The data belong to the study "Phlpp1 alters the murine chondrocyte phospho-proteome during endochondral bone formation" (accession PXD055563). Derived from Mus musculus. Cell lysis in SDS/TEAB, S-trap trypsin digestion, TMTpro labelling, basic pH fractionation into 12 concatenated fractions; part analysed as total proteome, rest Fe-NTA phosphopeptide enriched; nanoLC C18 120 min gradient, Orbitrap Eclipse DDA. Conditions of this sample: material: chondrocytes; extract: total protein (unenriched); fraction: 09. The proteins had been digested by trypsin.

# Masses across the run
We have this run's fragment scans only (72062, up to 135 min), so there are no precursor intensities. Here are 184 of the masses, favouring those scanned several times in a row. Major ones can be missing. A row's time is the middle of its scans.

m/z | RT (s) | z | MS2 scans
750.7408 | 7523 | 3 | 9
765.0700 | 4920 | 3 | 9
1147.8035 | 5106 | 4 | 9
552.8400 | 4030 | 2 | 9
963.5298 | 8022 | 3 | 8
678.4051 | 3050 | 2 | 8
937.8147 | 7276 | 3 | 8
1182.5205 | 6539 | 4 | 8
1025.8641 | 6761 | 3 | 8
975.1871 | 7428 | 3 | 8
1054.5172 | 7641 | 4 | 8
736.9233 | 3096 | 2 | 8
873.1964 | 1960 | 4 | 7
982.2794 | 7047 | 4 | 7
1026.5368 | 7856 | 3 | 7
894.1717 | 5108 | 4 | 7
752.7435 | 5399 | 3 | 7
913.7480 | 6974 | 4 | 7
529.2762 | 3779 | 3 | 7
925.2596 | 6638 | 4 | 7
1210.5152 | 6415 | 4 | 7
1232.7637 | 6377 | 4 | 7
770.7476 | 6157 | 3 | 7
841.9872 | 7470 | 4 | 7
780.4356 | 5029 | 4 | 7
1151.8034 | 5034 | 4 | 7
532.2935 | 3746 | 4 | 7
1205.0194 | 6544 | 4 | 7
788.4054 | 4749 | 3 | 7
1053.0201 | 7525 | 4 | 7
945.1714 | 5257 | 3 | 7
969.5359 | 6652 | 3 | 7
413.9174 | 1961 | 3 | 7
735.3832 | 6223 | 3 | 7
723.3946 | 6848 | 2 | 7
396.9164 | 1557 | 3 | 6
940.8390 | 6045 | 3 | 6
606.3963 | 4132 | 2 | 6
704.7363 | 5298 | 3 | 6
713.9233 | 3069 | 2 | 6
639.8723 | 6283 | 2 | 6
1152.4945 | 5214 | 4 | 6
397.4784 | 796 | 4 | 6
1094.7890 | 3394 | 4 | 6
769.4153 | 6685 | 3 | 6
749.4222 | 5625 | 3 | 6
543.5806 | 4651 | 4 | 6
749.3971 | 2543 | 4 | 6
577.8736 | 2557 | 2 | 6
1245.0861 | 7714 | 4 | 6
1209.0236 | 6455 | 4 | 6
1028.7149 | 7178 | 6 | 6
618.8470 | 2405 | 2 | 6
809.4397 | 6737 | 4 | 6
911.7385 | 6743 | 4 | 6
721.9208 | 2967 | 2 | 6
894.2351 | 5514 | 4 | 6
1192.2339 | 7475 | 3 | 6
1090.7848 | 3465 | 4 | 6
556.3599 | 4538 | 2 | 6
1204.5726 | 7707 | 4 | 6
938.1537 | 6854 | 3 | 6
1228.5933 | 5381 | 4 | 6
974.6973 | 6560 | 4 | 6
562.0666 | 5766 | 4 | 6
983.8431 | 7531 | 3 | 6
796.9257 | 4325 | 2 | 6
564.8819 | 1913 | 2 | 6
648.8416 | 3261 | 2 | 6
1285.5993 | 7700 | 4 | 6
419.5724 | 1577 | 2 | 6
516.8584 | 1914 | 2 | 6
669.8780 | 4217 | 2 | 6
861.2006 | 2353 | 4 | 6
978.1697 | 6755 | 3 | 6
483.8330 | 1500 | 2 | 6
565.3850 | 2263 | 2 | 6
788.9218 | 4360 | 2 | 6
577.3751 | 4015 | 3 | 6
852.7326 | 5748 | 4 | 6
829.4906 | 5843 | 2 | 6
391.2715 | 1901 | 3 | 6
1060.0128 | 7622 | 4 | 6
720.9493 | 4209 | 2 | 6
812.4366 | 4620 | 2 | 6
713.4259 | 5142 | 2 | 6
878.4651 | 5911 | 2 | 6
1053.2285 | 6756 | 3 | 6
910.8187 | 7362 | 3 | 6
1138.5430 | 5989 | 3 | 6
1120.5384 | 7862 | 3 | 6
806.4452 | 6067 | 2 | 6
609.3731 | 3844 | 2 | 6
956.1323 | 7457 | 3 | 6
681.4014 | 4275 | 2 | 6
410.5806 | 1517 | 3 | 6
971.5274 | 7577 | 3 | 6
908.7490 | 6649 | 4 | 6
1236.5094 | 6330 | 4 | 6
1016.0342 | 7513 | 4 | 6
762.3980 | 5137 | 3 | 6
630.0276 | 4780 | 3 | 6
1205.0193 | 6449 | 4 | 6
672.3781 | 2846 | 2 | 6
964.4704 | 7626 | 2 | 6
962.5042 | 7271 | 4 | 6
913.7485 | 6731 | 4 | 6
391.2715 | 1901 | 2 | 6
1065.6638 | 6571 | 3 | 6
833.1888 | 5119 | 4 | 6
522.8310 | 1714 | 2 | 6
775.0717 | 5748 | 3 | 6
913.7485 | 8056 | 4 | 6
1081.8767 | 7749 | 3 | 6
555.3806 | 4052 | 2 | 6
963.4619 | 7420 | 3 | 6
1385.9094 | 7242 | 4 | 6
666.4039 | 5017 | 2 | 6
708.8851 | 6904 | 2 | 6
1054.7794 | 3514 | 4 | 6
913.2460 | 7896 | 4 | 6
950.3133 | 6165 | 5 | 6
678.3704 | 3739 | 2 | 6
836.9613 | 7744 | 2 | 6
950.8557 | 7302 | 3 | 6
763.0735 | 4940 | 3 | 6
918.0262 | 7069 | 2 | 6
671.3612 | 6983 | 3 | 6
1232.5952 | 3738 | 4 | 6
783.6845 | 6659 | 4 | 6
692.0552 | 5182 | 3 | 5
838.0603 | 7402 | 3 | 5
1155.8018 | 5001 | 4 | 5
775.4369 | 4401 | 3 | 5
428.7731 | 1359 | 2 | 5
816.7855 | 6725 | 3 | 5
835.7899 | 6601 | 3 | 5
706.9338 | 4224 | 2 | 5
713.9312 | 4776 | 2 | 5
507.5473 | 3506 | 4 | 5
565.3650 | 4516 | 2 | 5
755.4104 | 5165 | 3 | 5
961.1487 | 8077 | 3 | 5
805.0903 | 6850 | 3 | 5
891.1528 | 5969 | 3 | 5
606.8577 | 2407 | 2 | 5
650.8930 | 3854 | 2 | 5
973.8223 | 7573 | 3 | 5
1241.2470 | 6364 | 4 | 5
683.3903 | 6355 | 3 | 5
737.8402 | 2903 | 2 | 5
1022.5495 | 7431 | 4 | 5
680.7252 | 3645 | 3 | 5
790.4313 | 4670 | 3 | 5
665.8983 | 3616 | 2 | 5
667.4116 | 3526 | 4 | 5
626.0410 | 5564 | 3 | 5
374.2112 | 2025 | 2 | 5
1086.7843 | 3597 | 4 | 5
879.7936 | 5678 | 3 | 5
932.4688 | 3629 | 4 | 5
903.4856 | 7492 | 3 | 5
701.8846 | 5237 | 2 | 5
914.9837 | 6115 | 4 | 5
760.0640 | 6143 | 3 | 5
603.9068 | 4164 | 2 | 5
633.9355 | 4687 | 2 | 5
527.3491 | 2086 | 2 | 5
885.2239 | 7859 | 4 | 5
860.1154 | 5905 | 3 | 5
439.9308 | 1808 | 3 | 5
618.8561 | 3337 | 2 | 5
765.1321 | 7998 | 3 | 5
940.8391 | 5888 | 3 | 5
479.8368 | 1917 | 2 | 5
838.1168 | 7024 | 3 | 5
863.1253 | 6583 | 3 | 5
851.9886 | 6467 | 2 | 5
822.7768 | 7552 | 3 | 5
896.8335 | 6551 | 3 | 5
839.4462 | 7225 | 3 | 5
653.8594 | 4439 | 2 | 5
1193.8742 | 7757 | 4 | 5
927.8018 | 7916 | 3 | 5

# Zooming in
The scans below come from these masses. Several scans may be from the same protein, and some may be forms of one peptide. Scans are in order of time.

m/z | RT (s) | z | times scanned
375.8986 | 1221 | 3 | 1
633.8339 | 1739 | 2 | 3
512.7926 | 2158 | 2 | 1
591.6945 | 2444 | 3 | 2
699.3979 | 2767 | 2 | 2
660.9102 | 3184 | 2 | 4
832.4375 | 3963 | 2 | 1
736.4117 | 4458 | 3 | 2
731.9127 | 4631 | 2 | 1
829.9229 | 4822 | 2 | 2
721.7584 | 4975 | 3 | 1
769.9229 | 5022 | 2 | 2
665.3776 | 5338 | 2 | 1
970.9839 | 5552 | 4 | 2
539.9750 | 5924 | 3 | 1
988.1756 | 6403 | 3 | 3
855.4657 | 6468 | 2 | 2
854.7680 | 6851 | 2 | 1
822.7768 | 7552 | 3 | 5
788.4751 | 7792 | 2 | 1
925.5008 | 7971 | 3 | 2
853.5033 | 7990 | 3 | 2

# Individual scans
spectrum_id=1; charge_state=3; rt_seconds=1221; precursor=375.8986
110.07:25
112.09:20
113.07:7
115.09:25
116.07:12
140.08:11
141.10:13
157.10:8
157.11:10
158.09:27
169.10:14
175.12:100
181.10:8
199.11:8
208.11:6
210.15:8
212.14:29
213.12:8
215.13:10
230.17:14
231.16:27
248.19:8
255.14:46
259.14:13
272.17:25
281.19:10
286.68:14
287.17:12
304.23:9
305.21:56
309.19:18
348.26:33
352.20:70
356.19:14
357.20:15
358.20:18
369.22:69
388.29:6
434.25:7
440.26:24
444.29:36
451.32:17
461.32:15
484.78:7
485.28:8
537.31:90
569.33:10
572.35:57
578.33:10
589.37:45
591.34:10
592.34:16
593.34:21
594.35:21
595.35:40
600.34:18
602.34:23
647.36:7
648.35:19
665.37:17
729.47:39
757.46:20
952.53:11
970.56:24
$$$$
Assigned peaks: 175.12 -> y1 | 272.17 -> y2 | 369.22 -> y3 | 440.26 -> y4 | 537.31 -> y5 | 665.37 -> y6 | 461.32 -> b1 | 231.16 -> b1++ | 589.37 -> b2 | 757.46 -> b4 | 157.11 -> y1-H2O | 158.09 -> y1-NH3 | 255.14 -> y2-NH3 | 352.20 -> y3-NH3 | 648.35 -> y6-NH3 | 572.35 -> b2-NH3 | 286.68 -> b2-NH3++ | 729.47 -> a4 | 141.10 -> internal-PA-CO | 169.10 -> internal-PA | 112.09 -> immonium R-NH3 | 305.21 -> intact tag
First choice: [TMTpro]-RQPAPPR (99%)

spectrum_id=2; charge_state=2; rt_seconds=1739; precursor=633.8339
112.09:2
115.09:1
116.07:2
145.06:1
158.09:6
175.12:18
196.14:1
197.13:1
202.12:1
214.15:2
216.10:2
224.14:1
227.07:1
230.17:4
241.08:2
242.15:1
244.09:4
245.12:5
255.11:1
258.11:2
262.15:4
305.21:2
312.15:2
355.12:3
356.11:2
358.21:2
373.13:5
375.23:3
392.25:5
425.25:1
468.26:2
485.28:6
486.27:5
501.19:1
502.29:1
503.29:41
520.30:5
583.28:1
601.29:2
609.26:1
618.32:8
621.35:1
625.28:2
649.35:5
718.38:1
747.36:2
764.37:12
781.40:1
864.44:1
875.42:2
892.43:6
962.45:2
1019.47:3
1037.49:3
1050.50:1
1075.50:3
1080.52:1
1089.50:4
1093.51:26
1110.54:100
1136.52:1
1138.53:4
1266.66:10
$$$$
Assigned peaks: 175.12 -> y1 | 262.15 -> y2 | 375.23 -> y3 | 503.29 -> y4 | 618.32 -> y5 | 747.36 -> y6 | 875.42 -> y7 | 392.25 -> b1 | 520.30 -> b2 | 649.35 -> b3 | 764.37 -> b4 | 892.43 -> b5 | 158.09 -> y1-NH3 | 245.12 -> y2-NH3 | 358.21 -> y3-NH3 | 485.28 -> y4-H2O | 486.27 -> y4-NH3 | 601.29 -> y5-NH3 | 502.29 -> b2-H2O | 621.35 -> a3 | 864.44 -> a5 | 1266.66 -> parent | 355.12 -> internal-QED-H2O | 373.13 -> internal-QED | 501.19 -> internal-QEDQ | 112.09 -> immonium R-NH3 | 305.21 -> intact tag
First choice: [TMTpro]-SQEDQLSR (99%)

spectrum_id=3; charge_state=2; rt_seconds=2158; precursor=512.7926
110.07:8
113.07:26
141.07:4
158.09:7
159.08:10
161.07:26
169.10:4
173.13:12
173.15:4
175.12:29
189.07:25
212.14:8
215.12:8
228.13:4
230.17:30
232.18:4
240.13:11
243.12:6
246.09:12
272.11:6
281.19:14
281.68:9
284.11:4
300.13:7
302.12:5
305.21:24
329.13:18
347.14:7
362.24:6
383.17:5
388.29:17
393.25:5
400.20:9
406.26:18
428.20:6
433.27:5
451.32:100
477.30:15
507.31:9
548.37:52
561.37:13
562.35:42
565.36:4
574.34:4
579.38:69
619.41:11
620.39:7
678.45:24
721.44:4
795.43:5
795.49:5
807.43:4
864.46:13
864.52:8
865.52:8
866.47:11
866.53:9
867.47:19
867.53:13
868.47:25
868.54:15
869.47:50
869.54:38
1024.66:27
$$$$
Assigned peaks: 451.32 -> y1 | 579.38 -> y2 | 678.45 -> y3 | 189.07 -> b2 | 246.09 -> b3 | 347.14 -> b4 | 561.37 -> y2-H2O | 562.35 -> y2-NH3 | 329.13 -> b4-H2O | 428.20 -> b5-H2O | 161.07 -> a2 | 305.21 -> intact tag
First choice: GMGTVQK[TMTpro] (98%)

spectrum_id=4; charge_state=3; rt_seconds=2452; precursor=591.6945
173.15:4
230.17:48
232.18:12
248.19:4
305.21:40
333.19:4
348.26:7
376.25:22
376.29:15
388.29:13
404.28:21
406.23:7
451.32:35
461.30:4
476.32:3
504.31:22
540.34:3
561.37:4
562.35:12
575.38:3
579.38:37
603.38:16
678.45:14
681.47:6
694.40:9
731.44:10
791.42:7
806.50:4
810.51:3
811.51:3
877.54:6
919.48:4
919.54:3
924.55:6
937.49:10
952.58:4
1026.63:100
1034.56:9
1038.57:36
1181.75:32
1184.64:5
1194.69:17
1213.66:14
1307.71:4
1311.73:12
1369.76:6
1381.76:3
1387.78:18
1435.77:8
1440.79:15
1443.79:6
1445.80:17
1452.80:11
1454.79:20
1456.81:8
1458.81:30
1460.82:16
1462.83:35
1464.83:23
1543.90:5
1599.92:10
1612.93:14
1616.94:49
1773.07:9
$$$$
Assigned peaks: 451.32 -> y1 | 579.38 -> y2 | 694.40 -> y3 | 937.49 -> y5 | 404.28 -> b1 | 540.34 -> b4++ | 1194.69 -> b5 | 561.37 -> y2-H2O | 562.35 -> y2-NH3 | 791.42 -> y4-NH3 | 919.48 -> y5-H2O | 376.29 -> a1 | 1773.07 -> parent | 305.21 -> intact tag
First choice: [TMTpro]-VK[TMTpro]ENDQK[TMTpro] (99%)

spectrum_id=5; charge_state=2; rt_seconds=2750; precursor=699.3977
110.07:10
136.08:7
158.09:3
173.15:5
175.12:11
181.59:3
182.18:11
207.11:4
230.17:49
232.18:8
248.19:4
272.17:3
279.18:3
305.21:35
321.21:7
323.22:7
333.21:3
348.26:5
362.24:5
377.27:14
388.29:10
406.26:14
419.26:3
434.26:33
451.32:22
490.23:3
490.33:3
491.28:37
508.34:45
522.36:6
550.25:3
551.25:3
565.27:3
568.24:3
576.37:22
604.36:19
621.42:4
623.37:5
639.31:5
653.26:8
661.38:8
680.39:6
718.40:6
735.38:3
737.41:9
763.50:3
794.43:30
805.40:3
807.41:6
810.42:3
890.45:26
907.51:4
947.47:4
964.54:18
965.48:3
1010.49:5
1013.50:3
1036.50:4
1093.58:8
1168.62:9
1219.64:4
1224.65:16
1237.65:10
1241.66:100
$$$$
Assigned peaks: 451.32 -> y1 | 508.34 -> y2 | 623.37 -> y3 | 680.39 -> y4 | 737.41 -> y5 | 794.43 -> y6 | 907.51 -> y7 | 964.54 -> y8 | 434.26 -> b1 | 491.28 -> b2 | 604.36 -> b3 | 661.38 -> b4 | 718.40 -> b5 | 890.45 -> b7 | 947.47 -> b8 | 490.33 -> y2-H2O | 406.26 -> a1 | 576.37 -> a3 | 305.21 -> intact tag
First choice: [TMTpro]-EGIGGGN[Deamidated]GK[TMTpro] (99%)

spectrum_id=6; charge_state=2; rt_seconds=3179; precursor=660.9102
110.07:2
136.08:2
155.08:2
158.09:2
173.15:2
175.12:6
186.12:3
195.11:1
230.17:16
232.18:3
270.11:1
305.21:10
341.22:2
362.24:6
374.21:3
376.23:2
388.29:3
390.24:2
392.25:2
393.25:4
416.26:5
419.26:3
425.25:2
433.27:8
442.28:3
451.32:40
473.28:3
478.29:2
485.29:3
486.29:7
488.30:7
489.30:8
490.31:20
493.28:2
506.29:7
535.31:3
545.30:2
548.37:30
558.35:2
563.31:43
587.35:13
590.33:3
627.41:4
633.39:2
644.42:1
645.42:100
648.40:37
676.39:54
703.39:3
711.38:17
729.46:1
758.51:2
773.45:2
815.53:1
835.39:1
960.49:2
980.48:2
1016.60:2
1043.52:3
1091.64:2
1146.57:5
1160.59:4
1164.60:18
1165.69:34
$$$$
Assigned peaks: 451.32 -> y1 | 548.37 -> y2 | 645.42 -> y3 | 758.51 -> y4 | 815.53 -> y5 | 362.24 -> b1 | 419.26 -> b2 | 506.29 -> b3 | 563.31 -> b4 | 676.39 -> b5 | 773.45 -> b6 | 627.41 -> y3-H2O | 545.30 -> b4-H2O | 478.29 -> a3 | 535.31 -> a4 | 648.40 -> a5 | 195.11 -> internal-PP | 305.21 -> intact tag
First choice: [TMTpro]-GGSGLPPK[TMTpro] (99%)

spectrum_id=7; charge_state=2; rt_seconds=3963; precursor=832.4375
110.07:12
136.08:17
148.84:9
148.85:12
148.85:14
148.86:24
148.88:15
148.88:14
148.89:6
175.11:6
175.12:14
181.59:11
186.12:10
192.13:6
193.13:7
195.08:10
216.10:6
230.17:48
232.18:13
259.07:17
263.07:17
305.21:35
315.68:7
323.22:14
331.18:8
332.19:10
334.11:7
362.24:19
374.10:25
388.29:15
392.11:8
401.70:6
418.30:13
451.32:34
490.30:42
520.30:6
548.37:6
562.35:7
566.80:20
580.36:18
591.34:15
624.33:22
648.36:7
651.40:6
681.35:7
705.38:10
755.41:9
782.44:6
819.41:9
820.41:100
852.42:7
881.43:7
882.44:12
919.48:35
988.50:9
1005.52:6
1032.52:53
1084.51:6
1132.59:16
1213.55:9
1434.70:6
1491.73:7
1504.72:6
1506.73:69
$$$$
Assigned peaks: 451.32 -> y1 | 580.36 -> y2 | 651.40 -> y3 | 782.44 -> y4 | 681.35 -> b4 | 882.44 -> b7 | 1084.51 -> b9 | 1213.55 -> b10 | 562.35 -> y2-H2O | 305.21 -> intact tag
First choice: [TMTpro]-M[Oxidation]AASGSGMAQ[Deamidated]K[TMTpro] (55%); [TMTpro]-GFDQEMAEK[TMTpro] isolated at M+1 (5%)
Different peptides fit this precursor.

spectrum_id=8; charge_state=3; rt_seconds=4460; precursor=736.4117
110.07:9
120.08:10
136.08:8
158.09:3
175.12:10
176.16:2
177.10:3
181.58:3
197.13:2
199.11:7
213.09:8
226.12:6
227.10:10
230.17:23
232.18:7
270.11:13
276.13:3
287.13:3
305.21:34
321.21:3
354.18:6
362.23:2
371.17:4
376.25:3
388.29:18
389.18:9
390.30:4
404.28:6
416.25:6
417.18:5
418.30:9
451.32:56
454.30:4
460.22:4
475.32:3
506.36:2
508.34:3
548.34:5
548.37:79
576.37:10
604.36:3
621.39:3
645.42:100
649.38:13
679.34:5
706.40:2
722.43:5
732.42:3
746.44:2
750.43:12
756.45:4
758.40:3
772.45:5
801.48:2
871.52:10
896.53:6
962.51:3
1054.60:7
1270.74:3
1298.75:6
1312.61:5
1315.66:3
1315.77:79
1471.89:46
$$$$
Assigned peaks: 451.32 -> y1 | 548.37 -> y2 | 645.42 -> y3 | 871.52 -> y5 | 649.38 -> b3 | 750.43 -> b4 | 962.51 -> b6 | 756.45 -> y4-H2O | 732.42 -> b4-H2O | 621.39 -> a3 | 722.43 -> a4 | 270.11 -> internal-PDG | 276.13 -> internal-GFA | 417.18 -> internal-PDGF | 746.44 -> internal-DK[TMTpro]TP | 120.08 -> immonium F | 305.21 -> intact tag
First choice: TDK[TMTpro]TPDGFAVPEPPK[TMTpro] (99%)

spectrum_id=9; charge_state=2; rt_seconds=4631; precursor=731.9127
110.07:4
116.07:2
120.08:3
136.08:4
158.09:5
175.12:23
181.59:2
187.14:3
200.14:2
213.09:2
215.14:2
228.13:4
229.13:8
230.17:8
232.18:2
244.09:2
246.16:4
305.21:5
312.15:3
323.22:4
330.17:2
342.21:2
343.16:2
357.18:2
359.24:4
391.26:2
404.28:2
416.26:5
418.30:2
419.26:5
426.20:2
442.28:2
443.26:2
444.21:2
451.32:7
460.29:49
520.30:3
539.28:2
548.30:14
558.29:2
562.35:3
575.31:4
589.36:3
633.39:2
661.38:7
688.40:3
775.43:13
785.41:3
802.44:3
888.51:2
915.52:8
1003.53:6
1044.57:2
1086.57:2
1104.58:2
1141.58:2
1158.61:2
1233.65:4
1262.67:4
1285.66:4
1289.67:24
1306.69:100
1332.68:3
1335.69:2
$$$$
Assigned peaks: 175.12 -> y1 | 246.16 -> y2 | 359.24 -> y3 | 460.29 -> y4 | 575.31 -> y5 | 688.40 -> y6 | 802.44 -> y7 | 915.52 -> y8 | 1044.57 -> y9 | 419.26 -> b1 | 548.30 -> b2 | 661.38 -> b3 | 775.43 -> b4 | 888.51 -> b5 | 1003.53 -> b6 | 1104.58 -> b7 | 158.09 -> y1-NH3 | 229.13 -> y2-NH3 | 342.21 -> y3-NH3 | 442.28 -> y4-H2O | 443.26 -> y4-NH3 | 558.29 -> y5-NH3 | 785.41 -> y7-NH3 | 1086.57 -> b7-H2O | 391.26 -> a1 | 520.30 -> a2 | 633.39 -> a3 | 187.14 -> internal-TL-CO | 200.14 -> internal-IN-CO | 215.14 -> internal-TL | 228.13 -> internal-IN | 312.15 -> internal-IDT-H2O | 330.17 -> internal-IDT | 343.16 -> internal-NID | 357.18 -> internal-EIN | 444.21 -> internal-NIDT | 305.21 -> intact tag
First choice: [TMTpro]-NEINIDTLAR (99%)

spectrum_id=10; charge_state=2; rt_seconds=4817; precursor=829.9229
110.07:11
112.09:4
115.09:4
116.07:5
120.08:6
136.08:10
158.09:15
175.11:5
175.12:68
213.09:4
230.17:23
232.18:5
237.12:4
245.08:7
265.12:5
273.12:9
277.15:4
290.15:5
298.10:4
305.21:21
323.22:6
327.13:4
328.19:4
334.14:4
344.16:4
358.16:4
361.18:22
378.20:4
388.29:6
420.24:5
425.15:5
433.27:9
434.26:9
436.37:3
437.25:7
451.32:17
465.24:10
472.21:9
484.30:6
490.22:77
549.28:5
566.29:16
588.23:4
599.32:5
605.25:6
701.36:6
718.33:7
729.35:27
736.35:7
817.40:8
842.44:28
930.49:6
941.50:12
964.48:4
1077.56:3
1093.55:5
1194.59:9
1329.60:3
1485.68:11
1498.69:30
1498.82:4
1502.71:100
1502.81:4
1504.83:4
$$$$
Assigned peaks: 175.12 -> y1 | 290.15 -> y2 | 361.18 -> y3 | 490.22 -> y4 | 605.25 -> y5 | 718.33 -> y6 | 817.40 -> y7 | 930.49 -> y8 | 1093.55 -> y9 | 1194.59 -> y10 | 465.24 -> b1 | 566.29 -> b2 | 729.35 -> b3 | 842.44 -> b4 | 941.50 -> b5 | 158.09 -> y1-NH3 | 273.12 -> y2-NH3 | 344.16 -> y3-NH3 | 472.21 -> y4-H2O | 588.23 -> y5-NH3 | 437.25 -> a1 | 701.36 -> a3 | 237.12 -> internal-TY-CO | 245.08 -> internal-DE | 265.12 -> internal-TY | 277.15 -> internal-YL | 328.19 -> internal-VLD | 358.16 -> internal-LDE | 378.20 -> internal-TYL | 112.09 -> immonium R-NH3 | 136.08 -> immonium Y | 305.21 -> intact tag
First choice: [TMTpro]-C[Carbamidomethyl]TYLVLDEADR (99%)

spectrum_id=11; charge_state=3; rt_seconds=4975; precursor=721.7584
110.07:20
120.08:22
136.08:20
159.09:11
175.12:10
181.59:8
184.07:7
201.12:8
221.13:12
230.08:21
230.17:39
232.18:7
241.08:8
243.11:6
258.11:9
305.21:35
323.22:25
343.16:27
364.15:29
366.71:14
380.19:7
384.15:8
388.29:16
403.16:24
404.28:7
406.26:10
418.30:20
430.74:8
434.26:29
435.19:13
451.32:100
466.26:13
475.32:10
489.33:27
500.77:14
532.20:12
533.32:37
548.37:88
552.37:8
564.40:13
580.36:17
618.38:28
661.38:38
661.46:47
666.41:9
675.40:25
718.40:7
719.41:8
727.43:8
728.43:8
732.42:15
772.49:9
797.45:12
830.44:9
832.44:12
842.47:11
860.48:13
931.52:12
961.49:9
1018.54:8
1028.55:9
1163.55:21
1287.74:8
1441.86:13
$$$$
Assigned peaks: 451.32 -> y1 | 564.40 -> y2 | 661.46 -> y3 | 418.30 -> b1 | 489.33 -> b2 | 618.38 -> b3 | 675.40 -> b4 | 732.42 -> b5 | 860.48 -> b6 | 931.52 -> b7 | 1018.54 -> b8 | 772.49 -> y4-NH3 | 842.47 -> b6-H2O | 243.11 -> internal-GGQ | 258.11 -> internal-AEG | 305.21 -> intact tag
First choice: [TMTpro]-LAEGGQASAATLQPLK[TMTpro] (99%)

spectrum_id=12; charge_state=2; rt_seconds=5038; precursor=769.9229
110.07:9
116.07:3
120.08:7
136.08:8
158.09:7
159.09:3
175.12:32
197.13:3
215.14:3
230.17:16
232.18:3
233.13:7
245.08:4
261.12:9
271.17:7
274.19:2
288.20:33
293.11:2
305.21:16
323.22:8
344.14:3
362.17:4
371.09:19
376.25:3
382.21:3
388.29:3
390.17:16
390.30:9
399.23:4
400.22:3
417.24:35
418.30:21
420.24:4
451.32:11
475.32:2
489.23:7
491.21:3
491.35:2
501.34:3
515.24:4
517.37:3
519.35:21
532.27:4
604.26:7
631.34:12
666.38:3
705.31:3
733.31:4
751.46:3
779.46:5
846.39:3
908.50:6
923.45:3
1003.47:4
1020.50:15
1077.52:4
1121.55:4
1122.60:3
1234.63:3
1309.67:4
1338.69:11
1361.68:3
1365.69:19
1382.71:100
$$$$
Assigned peaks: 175.12 -> y1 | 288.20 -> y2 | 417.24 -> y3 | 532.27 -> y4 | 631.34 -> y5 | 923.45 -> y7 | 1020.50 -> y8 | 1121.55 -> y9 | 418.30 -> b1 | 519.35 -> b2 | 779.46 -> b4 | 908.50 -> b5 | 1122.60 -> b7 | 158.09 -> y1-NH3 | 271.17 -> y2-NH3 | 399.23 -> y3-H2O | 400.22 -> y3-NH3 | 515.24 -> y4-NH3 | 1003.47 -> y8-NH3 | 501.34 -> b2-H2O | 390.30 -> a1 | 491.35 -> a2 | 751.46 -> a4 | 233.13 -> internal-PY-CO | 245.08 -> internal-DE | 261.12 -> internal-PY | 293.11 -> internal-YE | 344.14 -> internal-EVD | 362.17 -> internal-TPY | 390.17 -> internal-PYE | 489.23 -> internal-PYEV | 491.21 -> internal-TPYE | 604.26 -> internal-PYEVD | 733.31 -> internal-PYEVDE | 136.08 -> immonium Y | 305.21 -> intact tag
First choice: [TMTpro]-LTPYEVDELR (99%)

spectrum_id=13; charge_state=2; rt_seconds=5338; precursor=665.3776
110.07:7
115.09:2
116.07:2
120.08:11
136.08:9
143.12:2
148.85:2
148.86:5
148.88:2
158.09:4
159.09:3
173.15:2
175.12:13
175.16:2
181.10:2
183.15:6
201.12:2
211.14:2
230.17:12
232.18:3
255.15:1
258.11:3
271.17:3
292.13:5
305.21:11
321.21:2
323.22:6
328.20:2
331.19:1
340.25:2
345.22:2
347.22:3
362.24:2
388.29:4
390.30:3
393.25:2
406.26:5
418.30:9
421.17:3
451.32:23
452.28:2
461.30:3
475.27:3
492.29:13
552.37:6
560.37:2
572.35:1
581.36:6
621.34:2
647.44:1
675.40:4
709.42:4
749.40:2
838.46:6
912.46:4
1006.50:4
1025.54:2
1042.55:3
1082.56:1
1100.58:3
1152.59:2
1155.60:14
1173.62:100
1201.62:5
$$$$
Assigned peaks: 175.12 -> y1 | 345.22 -> y3 | 492.29 -> y4 | 621.34 -> y5 | 749.40 -> y6 | 912.46 -> y7 | 418.30 -> b1 | 581.36 -> b2 | 709.42 -> b3 | 838.46 -> b4 | 1042.55 -> b6 | 158.09 -> y1-NH3 | 271.17 -> y2-NH3 | 328.20 -> y3-NH3 | 475.27 -> y4-NH3 | 390.30 -> a1 | 421.17 -> internal-YQE | 120.08 -> immonium F | 136.08 -> immonium Y | 305.21 -> intact tag
First choice: [TMTpro]-LYQEFGIR (99%)

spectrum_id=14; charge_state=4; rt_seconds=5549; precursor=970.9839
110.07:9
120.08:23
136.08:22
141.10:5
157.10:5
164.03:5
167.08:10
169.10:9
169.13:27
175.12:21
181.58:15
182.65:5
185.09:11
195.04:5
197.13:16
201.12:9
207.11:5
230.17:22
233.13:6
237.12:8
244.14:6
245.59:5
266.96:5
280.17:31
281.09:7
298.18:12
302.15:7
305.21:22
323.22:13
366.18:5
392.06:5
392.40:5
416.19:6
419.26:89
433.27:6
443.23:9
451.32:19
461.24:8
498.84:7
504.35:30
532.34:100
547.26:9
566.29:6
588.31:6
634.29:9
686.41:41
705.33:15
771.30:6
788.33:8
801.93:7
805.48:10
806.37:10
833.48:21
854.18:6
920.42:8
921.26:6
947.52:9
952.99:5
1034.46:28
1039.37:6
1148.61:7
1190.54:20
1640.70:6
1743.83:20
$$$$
Assigned peaks: 175.12 -> y1 | 547.26 -> y5 | 634.29 -> y6 | 705.33 -> y7 | 806.37 -> y8 | 920.42 -> y9 | 1034.46 -> y10 | 1190.54 -> y12 | 1743.83 -> y18 | 419.26 -> b1 | 532.34 -> b2 | 686.41 -> b4 | 833.48 -> b5 | 947.52 -> b6 | 1148.61 -> b8 | 244.14 -> y2-H2O | 504.35 -> a2 | 805.48 -> a5 | 141.10 -> internal-AP-CO | 157.10 -> internal-GV | 167.08 -> internal-PS-H2O | 169.10 -> internal-AP | 169.13 -> internal-PV-CO | 185.09 -> internal-PS | 197.13 -> internal-PV | 201.12 -> internal-IS | 280.17 -> internal-PVT-H2O | 298.18 -> internal-PVT | 302.15 -> internal-PGF | 416.19 -> internal-PGFN | 461.24 -> internal-PVTY | 120.08 -> immonium F | 136.08 -> immonium Y | 305.21 -> intact tag
First choice: [TMTpro]-NIPGFNNSGNISSAPVTYPSIGAQGVNNTASGNNSR (90%)

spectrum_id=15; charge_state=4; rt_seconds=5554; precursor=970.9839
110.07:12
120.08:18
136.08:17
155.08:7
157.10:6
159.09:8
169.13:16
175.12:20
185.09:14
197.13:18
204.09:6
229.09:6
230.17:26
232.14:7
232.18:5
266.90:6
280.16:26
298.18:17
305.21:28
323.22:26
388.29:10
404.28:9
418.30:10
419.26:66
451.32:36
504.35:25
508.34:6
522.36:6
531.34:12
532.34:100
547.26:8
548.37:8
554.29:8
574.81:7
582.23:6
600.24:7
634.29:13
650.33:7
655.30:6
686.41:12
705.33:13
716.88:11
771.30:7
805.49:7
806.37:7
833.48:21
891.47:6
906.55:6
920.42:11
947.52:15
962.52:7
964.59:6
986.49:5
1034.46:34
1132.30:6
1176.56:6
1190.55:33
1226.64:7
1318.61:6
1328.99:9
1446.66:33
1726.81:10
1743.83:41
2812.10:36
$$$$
Same precursor as scan 14 and at about the same time. Recurring here: that scan's y5, y6, y7, y8, y9, y10, y12 and y18.
Assigned peaks: 175.12 -> y1 | 547.26 -> y5 | 634.29 -> y6 | 705.33 -> y7 | 806.37 -> y8 | 920.42 -> y9 | 1034.46 -> y10 | 1190.55 -> y12 | 1318.61 -> y13 | 1446.66 -> y15 | 1743.83 -> y18 | 419.26 -> b1 | 532.34 -> b2 | 686.41 -> b4 | 833.48 -> b5 | 947.52 -> b6 | 1726.81 -> y18-NH3 | 504.35 -> a2 | 805.49 -> a5 | 155.08 -> internal-PG | 157.10 -> internal-GV | 169.13 -> internal-PV-CO | 185.09 -> internal-PS | 197.13 -> internal-PV | 229.09 -> internal-NN | 280.16 -> internal-PVT-H2O | 298.18 -> internal-PVT | 554.29 -> internal-PSIGAQ | 120.08 -> immonium F | 136.08 -> immonium Y | 305.21 -> intact tag
First choice: [TMTpro]-NIPGFNNSGNISSAPVTYPSIGAQGVNNTASGNNSR (90%)

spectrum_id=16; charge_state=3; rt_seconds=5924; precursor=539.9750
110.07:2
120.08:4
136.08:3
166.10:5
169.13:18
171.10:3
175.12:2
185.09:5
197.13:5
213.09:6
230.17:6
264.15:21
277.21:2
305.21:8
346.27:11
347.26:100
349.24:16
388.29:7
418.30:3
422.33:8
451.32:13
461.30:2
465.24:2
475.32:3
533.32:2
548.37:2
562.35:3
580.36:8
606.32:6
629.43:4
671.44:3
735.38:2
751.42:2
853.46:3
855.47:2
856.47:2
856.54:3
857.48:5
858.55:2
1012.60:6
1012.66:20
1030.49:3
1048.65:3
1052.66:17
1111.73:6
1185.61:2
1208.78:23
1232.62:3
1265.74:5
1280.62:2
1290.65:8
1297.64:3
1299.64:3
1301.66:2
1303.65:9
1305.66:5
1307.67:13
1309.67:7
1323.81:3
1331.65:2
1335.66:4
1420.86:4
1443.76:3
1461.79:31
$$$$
Assigned peaks: no ion series assigned
First choice: none found

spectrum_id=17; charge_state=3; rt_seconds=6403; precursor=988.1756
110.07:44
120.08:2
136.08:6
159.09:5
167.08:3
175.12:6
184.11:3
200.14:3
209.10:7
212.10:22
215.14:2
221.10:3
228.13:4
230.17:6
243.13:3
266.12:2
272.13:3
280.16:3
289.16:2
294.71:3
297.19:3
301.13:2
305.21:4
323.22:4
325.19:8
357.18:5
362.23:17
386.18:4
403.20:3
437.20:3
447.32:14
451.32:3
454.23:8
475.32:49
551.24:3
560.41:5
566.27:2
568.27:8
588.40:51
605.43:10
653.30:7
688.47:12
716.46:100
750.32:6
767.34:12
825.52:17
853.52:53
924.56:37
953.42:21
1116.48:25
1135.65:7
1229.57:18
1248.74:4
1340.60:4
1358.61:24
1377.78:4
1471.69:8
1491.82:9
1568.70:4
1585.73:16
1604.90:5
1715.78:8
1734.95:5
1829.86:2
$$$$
Assigned peaks: 175.12 -> y1 | 289.16 -> y2 | 403.20 -> y3 | 566.27 -> y4 | 653.30 -> y5 | 767.34 -> y6 | 953.42 -> y7 | 1116.48 -> y8 | 1229.57 -> y9 | 1358.61 -> y10 | 1471.69 -> y11 | 1585.73 -> y12 | 362.23 -> b1 | 475.32 -> b2 | 588.40 -> b3 | 716.46 -> b4 | 853.52 -> b5 | 924.56 -> b6 | 1135.65 -> b8 | 1248.74 -> b9 | 1377.78 -> b10 | 1491.82 -> b11 | 1604.90 -> b12 | 272.13 -> y2-NH3 | 386.18 -> y3-NH3 | 750.32 -> y6-NH3 | 1340.60 -> y10-H2O | 1568.70 -> y12-NH3 | 447.32 -> a2 | 560.41 -> a3 | 688.47 -> a4 | 825.52 -> a5 | 184.11 -> internal-PN-CO | 200.14 -> internal-NL-CO | 209.10 -> internal-HA | 212.10 -> internal-PN | 215.14 -> internal-LE-CO | 228.13 -> internal-NL | 243.13 -> internal-LE | 266.12 -> internal-QH | 301.13 -> internal-WN | 325.19 -> internal-PNL | 357.18 -> internal-NLE | 454.23 -> internal-PNLE | 568.27 -> internal-PNLEN | 110.07 -> immonium H | 136.08 -> immonium Y | 159.09 -> immonium W | 305.21 -> intact tag
First choice: [TMTpro]-GIIQHAPNLENIELYWNSYNNR (99%)

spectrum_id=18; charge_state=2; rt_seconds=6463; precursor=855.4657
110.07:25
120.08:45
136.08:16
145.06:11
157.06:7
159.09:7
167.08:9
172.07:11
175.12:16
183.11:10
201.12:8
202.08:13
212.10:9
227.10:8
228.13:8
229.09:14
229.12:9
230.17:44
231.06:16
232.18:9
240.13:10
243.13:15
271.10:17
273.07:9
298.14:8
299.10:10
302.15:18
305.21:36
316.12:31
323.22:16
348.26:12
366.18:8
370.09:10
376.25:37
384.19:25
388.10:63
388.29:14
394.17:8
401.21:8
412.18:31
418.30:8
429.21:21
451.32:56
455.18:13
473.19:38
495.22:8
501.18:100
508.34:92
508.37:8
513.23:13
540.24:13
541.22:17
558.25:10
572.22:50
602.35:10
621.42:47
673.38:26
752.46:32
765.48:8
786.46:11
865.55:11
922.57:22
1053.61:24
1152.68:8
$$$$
Assigned peaks: 451.32 -> y1 | 508.34 -> y2 | 621.42 -> y3 | 752.46 -> y4 | 865.55 -> y5 | 922.57 -> y6 | 1053.61 -> y7 | 1152.68 -> y8 | 145.06 -> b2 | 202.08 -> b3 | 316.12 -> b4 | 429.21 -> b5 | 558.25 -> b6 | 299.10 -> b4-NH3 | 412.18 -> b5-NH3 | 540.24 -> b6-H2O | 541.22 -> b6-NH3 | 401.21 -> a5 | 229.09 -> internal-GGN | 302.15 -> internal-MGL | 305.21 -> intact tag
First choice: SGGNLEVMGLMLGK[TMTpro] (99%)

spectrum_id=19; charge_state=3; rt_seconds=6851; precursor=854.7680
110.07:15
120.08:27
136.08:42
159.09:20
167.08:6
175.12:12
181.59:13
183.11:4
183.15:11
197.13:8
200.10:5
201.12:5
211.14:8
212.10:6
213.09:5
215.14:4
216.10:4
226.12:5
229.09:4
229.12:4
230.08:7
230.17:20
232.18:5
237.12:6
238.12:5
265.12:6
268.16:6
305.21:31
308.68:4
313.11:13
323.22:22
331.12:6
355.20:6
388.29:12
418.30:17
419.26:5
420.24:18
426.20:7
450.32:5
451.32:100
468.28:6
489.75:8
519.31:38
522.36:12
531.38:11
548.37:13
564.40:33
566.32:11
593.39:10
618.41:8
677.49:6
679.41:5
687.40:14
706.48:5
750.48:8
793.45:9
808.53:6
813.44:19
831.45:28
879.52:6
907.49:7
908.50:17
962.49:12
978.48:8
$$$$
Assigned peaks: 451.32 -> y1 | 564.40 -> y2 | 750.48 -> y3 | 879.52 -> y4 | 420.24 -> b1 | 519.31 -> b2 | 687.40 -> b4 | 831.45 -> b6 | 978.48 -> b7 | 813.44 -> b6-H2O | 197.13 -> internal-VP | 216.10 -> internal-ASG | 237.12 -> internal-TY-CO | 265.12 -> internal-TY | 268.16 -> internal-VPA | 355.20 -> internal-VPAS | 120.08 -> immonium F | 136.08 -> immonium Y | 159.09 -> immonium W | 305.21 -> intact tag
First choice: [TMTpro]-DVPASGM[Oxidation]YFMTYEWLK[TMTpro] (80%); [TMTpro]-DVPASGMYFM[Oxidation]TYEWLK[TMTpro] (20%)
Too few site-determining ions to place the modification firmly.

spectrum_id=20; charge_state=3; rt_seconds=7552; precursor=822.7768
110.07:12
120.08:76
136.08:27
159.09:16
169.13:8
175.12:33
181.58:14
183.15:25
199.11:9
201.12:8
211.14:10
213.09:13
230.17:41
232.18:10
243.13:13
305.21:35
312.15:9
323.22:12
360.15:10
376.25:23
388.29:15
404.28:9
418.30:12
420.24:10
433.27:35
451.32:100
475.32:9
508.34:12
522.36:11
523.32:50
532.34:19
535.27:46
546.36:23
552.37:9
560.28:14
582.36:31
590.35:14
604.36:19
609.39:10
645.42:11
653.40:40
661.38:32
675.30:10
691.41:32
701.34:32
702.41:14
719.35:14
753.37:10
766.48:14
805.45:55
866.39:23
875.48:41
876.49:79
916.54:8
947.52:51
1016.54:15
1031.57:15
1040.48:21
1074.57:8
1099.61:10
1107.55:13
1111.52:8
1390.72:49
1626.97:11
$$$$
Assigned peaks: 451.32 -> y1 | 582.36 -> y2 | 653.40 -> y3 | 766.48 -> y4 | 1099.61 -> y7 | 376.25 -> b1 | 523.32 -> b2 | 691.41 -> b4 | 805.45 -> b5 | 876.49 -> b6 | 947.52 -> b7 | 1107.55 -> b8 | 120.08 -> immonium F | 305.21 -> intact tag
First choice: [TMTpro]-AFPANAAC[Carbamidomethyl]FLGFEIAMK[TMTpro] (99%)
Probably mixed in: [TMTpro]-QVEVDAQQC[Carbamidomethyl]MLEILDTAGTEQFTAMR, charge 4, m/z 822.90; its peaks: 175.12 -> y1 | 532.34 -> b2 | 661.38 -> b3 | 753.37 -> y6 | 875.48 -> b5 | 1040.48 -> y9 | 1074.57 -> b7 | 1111.52 -> y10

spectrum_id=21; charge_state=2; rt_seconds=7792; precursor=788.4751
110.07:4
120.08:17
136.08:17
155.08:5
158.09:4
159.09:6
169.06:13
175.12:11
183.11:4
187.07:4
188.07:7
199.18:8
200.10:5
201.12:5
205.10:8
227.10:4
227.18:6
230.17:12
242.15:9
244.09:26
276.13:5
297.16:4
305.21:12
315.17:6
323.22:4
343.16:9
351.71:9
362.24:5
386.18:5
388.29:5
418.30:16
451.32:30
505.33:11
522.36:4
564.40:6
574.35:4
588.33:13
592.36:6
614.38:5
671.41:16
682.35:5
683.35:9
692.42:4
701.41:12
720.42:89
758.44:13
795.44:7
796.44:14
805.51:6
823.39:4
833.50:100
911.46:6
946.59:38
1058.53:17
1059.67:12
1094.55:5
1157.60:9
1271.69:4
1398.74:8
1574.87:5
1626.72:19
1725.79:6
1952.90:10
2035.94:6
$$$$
Assigned peaks: 205.10 -> y1 | 276.13 -> y2 | 418.30 -> b1 | 505.33 -> b2 | 592.36 -> b3 | 720.42 -> b4 | 833.50 -> b5 | 946.59 -> b6 | 1059.67 -> b7 | 386.18 -> y3-H2O | 574.35 -> b3-H2O | 692.42 -> a4 | 805.51 -> a5 | 159.09 -> immonium W | 305.21 -> intact tag
First choice: [TMTpro]-LSSQLILLQAW (99%)

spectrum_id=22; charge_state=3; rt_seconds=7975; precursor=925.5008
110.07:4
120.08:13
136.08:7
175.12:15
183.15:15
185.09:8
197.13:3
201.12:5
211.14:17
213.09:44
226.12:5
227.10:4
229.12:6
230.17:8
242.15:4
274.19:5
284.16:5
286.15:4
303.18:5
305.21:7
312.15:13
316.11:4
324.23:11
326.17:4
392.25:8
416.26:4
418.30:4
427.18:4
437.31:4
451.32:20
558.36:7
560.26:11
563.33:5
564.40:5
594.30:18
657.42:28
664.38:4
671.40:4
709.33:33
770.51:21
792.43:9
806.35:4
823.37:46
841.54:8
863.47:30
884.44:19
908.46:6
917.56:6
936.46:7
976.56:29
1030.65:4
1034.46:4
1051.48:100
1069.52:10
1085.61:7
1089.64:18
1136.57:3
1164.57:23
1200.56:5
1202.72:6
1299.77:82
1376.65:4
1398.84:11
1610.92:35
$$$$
Assigned peaks: 175.12 -> y1 | 303.18 -> y2 | 416.26 -> y3 | 563.33 -> y4 | 664.38 -> y5 | 792.43 -> y6 | 863.47 -> y7 | 976.56 -> y8 | 1089.64 -> y9 | 1202.72 -> y10 | 1299.77 -> y11 | 1398.84 -> y12 | 1610.92 -> y14 | 392.25 -> b1 | 594.30 -> b3 | 709.33 -> b4 | 823.37 -> b5 | 936.46 -> b6 | 1051.48 -> b7 | 1164.57 -> b8 | 1376.65 -> b10 | 286.15 -> y2-NH3 | 806.35 -> b5-NH3 | 1034.46 -> b7-NH3 | 908.46 -> a6 | 1136.57 -> a8 | 183.15 -> internal-IP-CO | 185.09 -> internal-PD-CO | 197.13 -> internal-VP | 201.12 -> internal-ID-CO | 211.14 -> internal-IP | 213.09 -> internal-PD | 229.12 -> internal-ID | 242.15 -> internal-IQ | 312.15 -> internal-PDV | 324.23 -> internal-PLL | 326.17 -> internal-DIP | 437.31 -> internal-PLLL | 120.08 -> immonium F | 305.21 -> intact tag
First choice: [TMTpro]-SSDDNIDIPDVPLLLAQTFIQR (99%)

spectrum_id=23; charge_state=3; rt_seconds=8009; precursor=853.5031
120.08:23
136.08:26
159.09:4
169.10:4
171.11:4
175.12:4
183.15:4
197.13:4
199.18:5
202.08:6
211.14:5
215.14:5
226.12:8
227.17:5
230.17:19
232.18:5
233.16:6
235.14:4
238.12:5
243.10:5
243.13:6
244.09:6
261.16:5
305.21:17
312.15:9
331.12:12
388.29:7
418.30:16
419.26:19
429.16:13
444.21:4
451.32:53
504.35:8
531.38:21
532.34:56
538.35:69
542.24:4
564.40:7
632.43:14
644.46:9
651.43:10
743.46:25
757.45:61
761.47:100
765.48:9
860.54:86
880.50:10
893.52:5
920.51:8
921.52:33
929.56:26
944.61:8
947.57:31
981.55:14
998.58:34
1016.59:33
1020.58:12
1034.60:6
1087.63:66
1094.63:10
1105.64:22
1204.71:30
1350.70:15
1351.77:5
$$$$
Assigned peaks: 451.32 -> y1 | 538.35 -> y2 | 651.43 -> y3 | 765.48 -> y4 | 880.50 -> y5 | 981.55 -> y6 | 1094.63 -> y7 | 418.30 -> b1 | 531.38 -> b2 | 632.43 -> b3 | 761.47 -> b4 | 860.54 -> b5 | 947.57 -> b6 | 1034.60 -> b7 | 1105.64 -> b8 | 1204.71 -> b9 | 1351.77 -> b10 | 743.46 -> b4-H2O | 929.56 -> b6-H2O | 1016.59 -> b7-H2O | 1087.63 -> b8-H2O | 171.11 -> internal-AV | 197.13 -> internal-LT-H2O | 199.18 -> internal-IL-CO | 215.14 -> internal-LT | 227.17 -> internal-IL | 233.16 -> internal-FI-CO | 261.16 -> internal-FI | 331.12 -> internal-TDN | 444.21 -> internal-LTDN | 120.08 -> immonium F | 305.21 -> intact tag
First choice: [TMTpro]-LLTEVSSAVFILTDNISK[TMTpro] (99%)

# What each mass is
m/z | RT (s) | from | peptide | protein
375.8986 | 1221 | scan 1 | [TMTpro]-RQPAPPR | Rpl21
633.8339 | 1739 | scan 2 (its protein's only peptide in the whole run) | [TMTpro]-SQEDQLSR | Chmp1a (rests on one peptide)
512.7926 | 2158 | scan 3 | GMGTVQK[TMTpro] | Rpl21
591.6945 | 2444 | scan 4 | [TMTpro]-VK[TMTpro]ENDQK[TMTpro] | Rpl21
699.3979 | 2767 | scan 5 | [TMTpro]-EGIGGGN[Deamidated]GK[TMTpro] | Ddx42
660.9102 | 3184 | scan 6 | [TMTpro]-GGSGLPPK[TMTpro] | Ddx17
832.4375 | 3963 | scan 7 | [TMTpro]-M[Oxidation]AASGSGMAQ[Deamidated]K[TMTpro] (uncertain) | Cops5, if the peptide is right
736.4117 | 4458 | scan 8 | TDK[TMTpro]TPDGFAVPEPPK[TMTpro] | Ddx42
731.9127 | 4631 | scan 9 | [TMTpro]-NEINIDTLAR | Emc1
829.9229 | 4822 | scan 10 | [TMTpro]-C[Carbamidomethyl]TYLVLDEADR | Ddx17
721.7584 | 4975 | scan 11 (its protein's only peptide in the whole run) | [TMTpro]-LAEGGQASAATLQPLK[TMTpro] | Rpp38 (rests on one peptide)
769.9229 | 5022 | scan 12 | [TMTpro]-LTPYEVDELR | Ddx17
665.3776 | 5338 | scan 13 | [TMTpro]-LYQEFGIR | Slc25a20
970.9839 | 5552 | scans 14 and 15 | [TMTpro]-NIPGFNNSGNISSAPVTYPSIGAQGVNNTASGNNSR | Ddx42
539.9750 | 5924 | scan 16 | not assigned | -
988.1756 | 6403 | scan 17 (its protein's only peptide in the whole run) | [TMTpro]-GIIQHAPNLENIELYWNSYNNR | Ndrg2 (rests on one peptide)
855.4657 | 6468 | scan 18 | SGGNLEVMGLMLGK[TMTpro] | Cops5
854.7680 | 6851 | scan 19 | [TMTpro]-DVPASGM[Oxidation]YFMTYEWLK[TMTpro] (site uncertain) | Slc25a20
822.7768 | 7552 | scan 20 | [TMTpro]-AFPANAAC[Carbamidomethyl]FLGFEIAMK[TMTpro] | Slc25a20
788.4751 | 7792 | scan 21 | [TMTpro]-LSSQLILLQAW | Emc1
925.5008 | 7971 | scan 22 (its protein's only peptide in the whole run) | [TMTpro]-SSDDNIDIPDVPLLLAQTFIQR | Dennd3 (rests on one peptide)
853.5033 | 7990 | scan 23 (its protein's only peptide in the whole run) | [TMTpro]-LLTEVSSAVFILTDNISK[TMTpro] | Urgcp (rests on one peptide)

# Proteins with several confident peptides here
- Scans 1, 3 and 4: 3 peptides of Large ribosomal subunit protein eL21 (Rpl21, O09167). These scans cover residues 44-50, 109-115 and 130-136 of its 160 residues.
- Scans 5, 8, 14 and 15: 3 peptides of ATP-dependent RNA helicase DDX42 (Ddx42, Q810A7). These scans cover residues 763-807 and 907-921 of its 929 residues.
- Scans 6, 10 and 12: 3 peptides of Probable ATP-dependent RNA helicase DDX17 (Ddx17, Q501J6). These scans cover residues 22-29, 65-74 and 240-250 of its 650 residues.
- Scans 9 and 21: 2 peptides of ER membrane protein complex subunit 1 (Emc1, Q8C7X2). These scans cover residues 492-502 and 522-531 of its 997 residues.
- Scans 13, 19 and 20: 3 peptides of Mitochondrial carnitine/acylcarnitine carrier protein (Slc25a20, Q9Z2Z6). These scans cover residues 159-166, 179-194 and 276-292 of its 301 residues.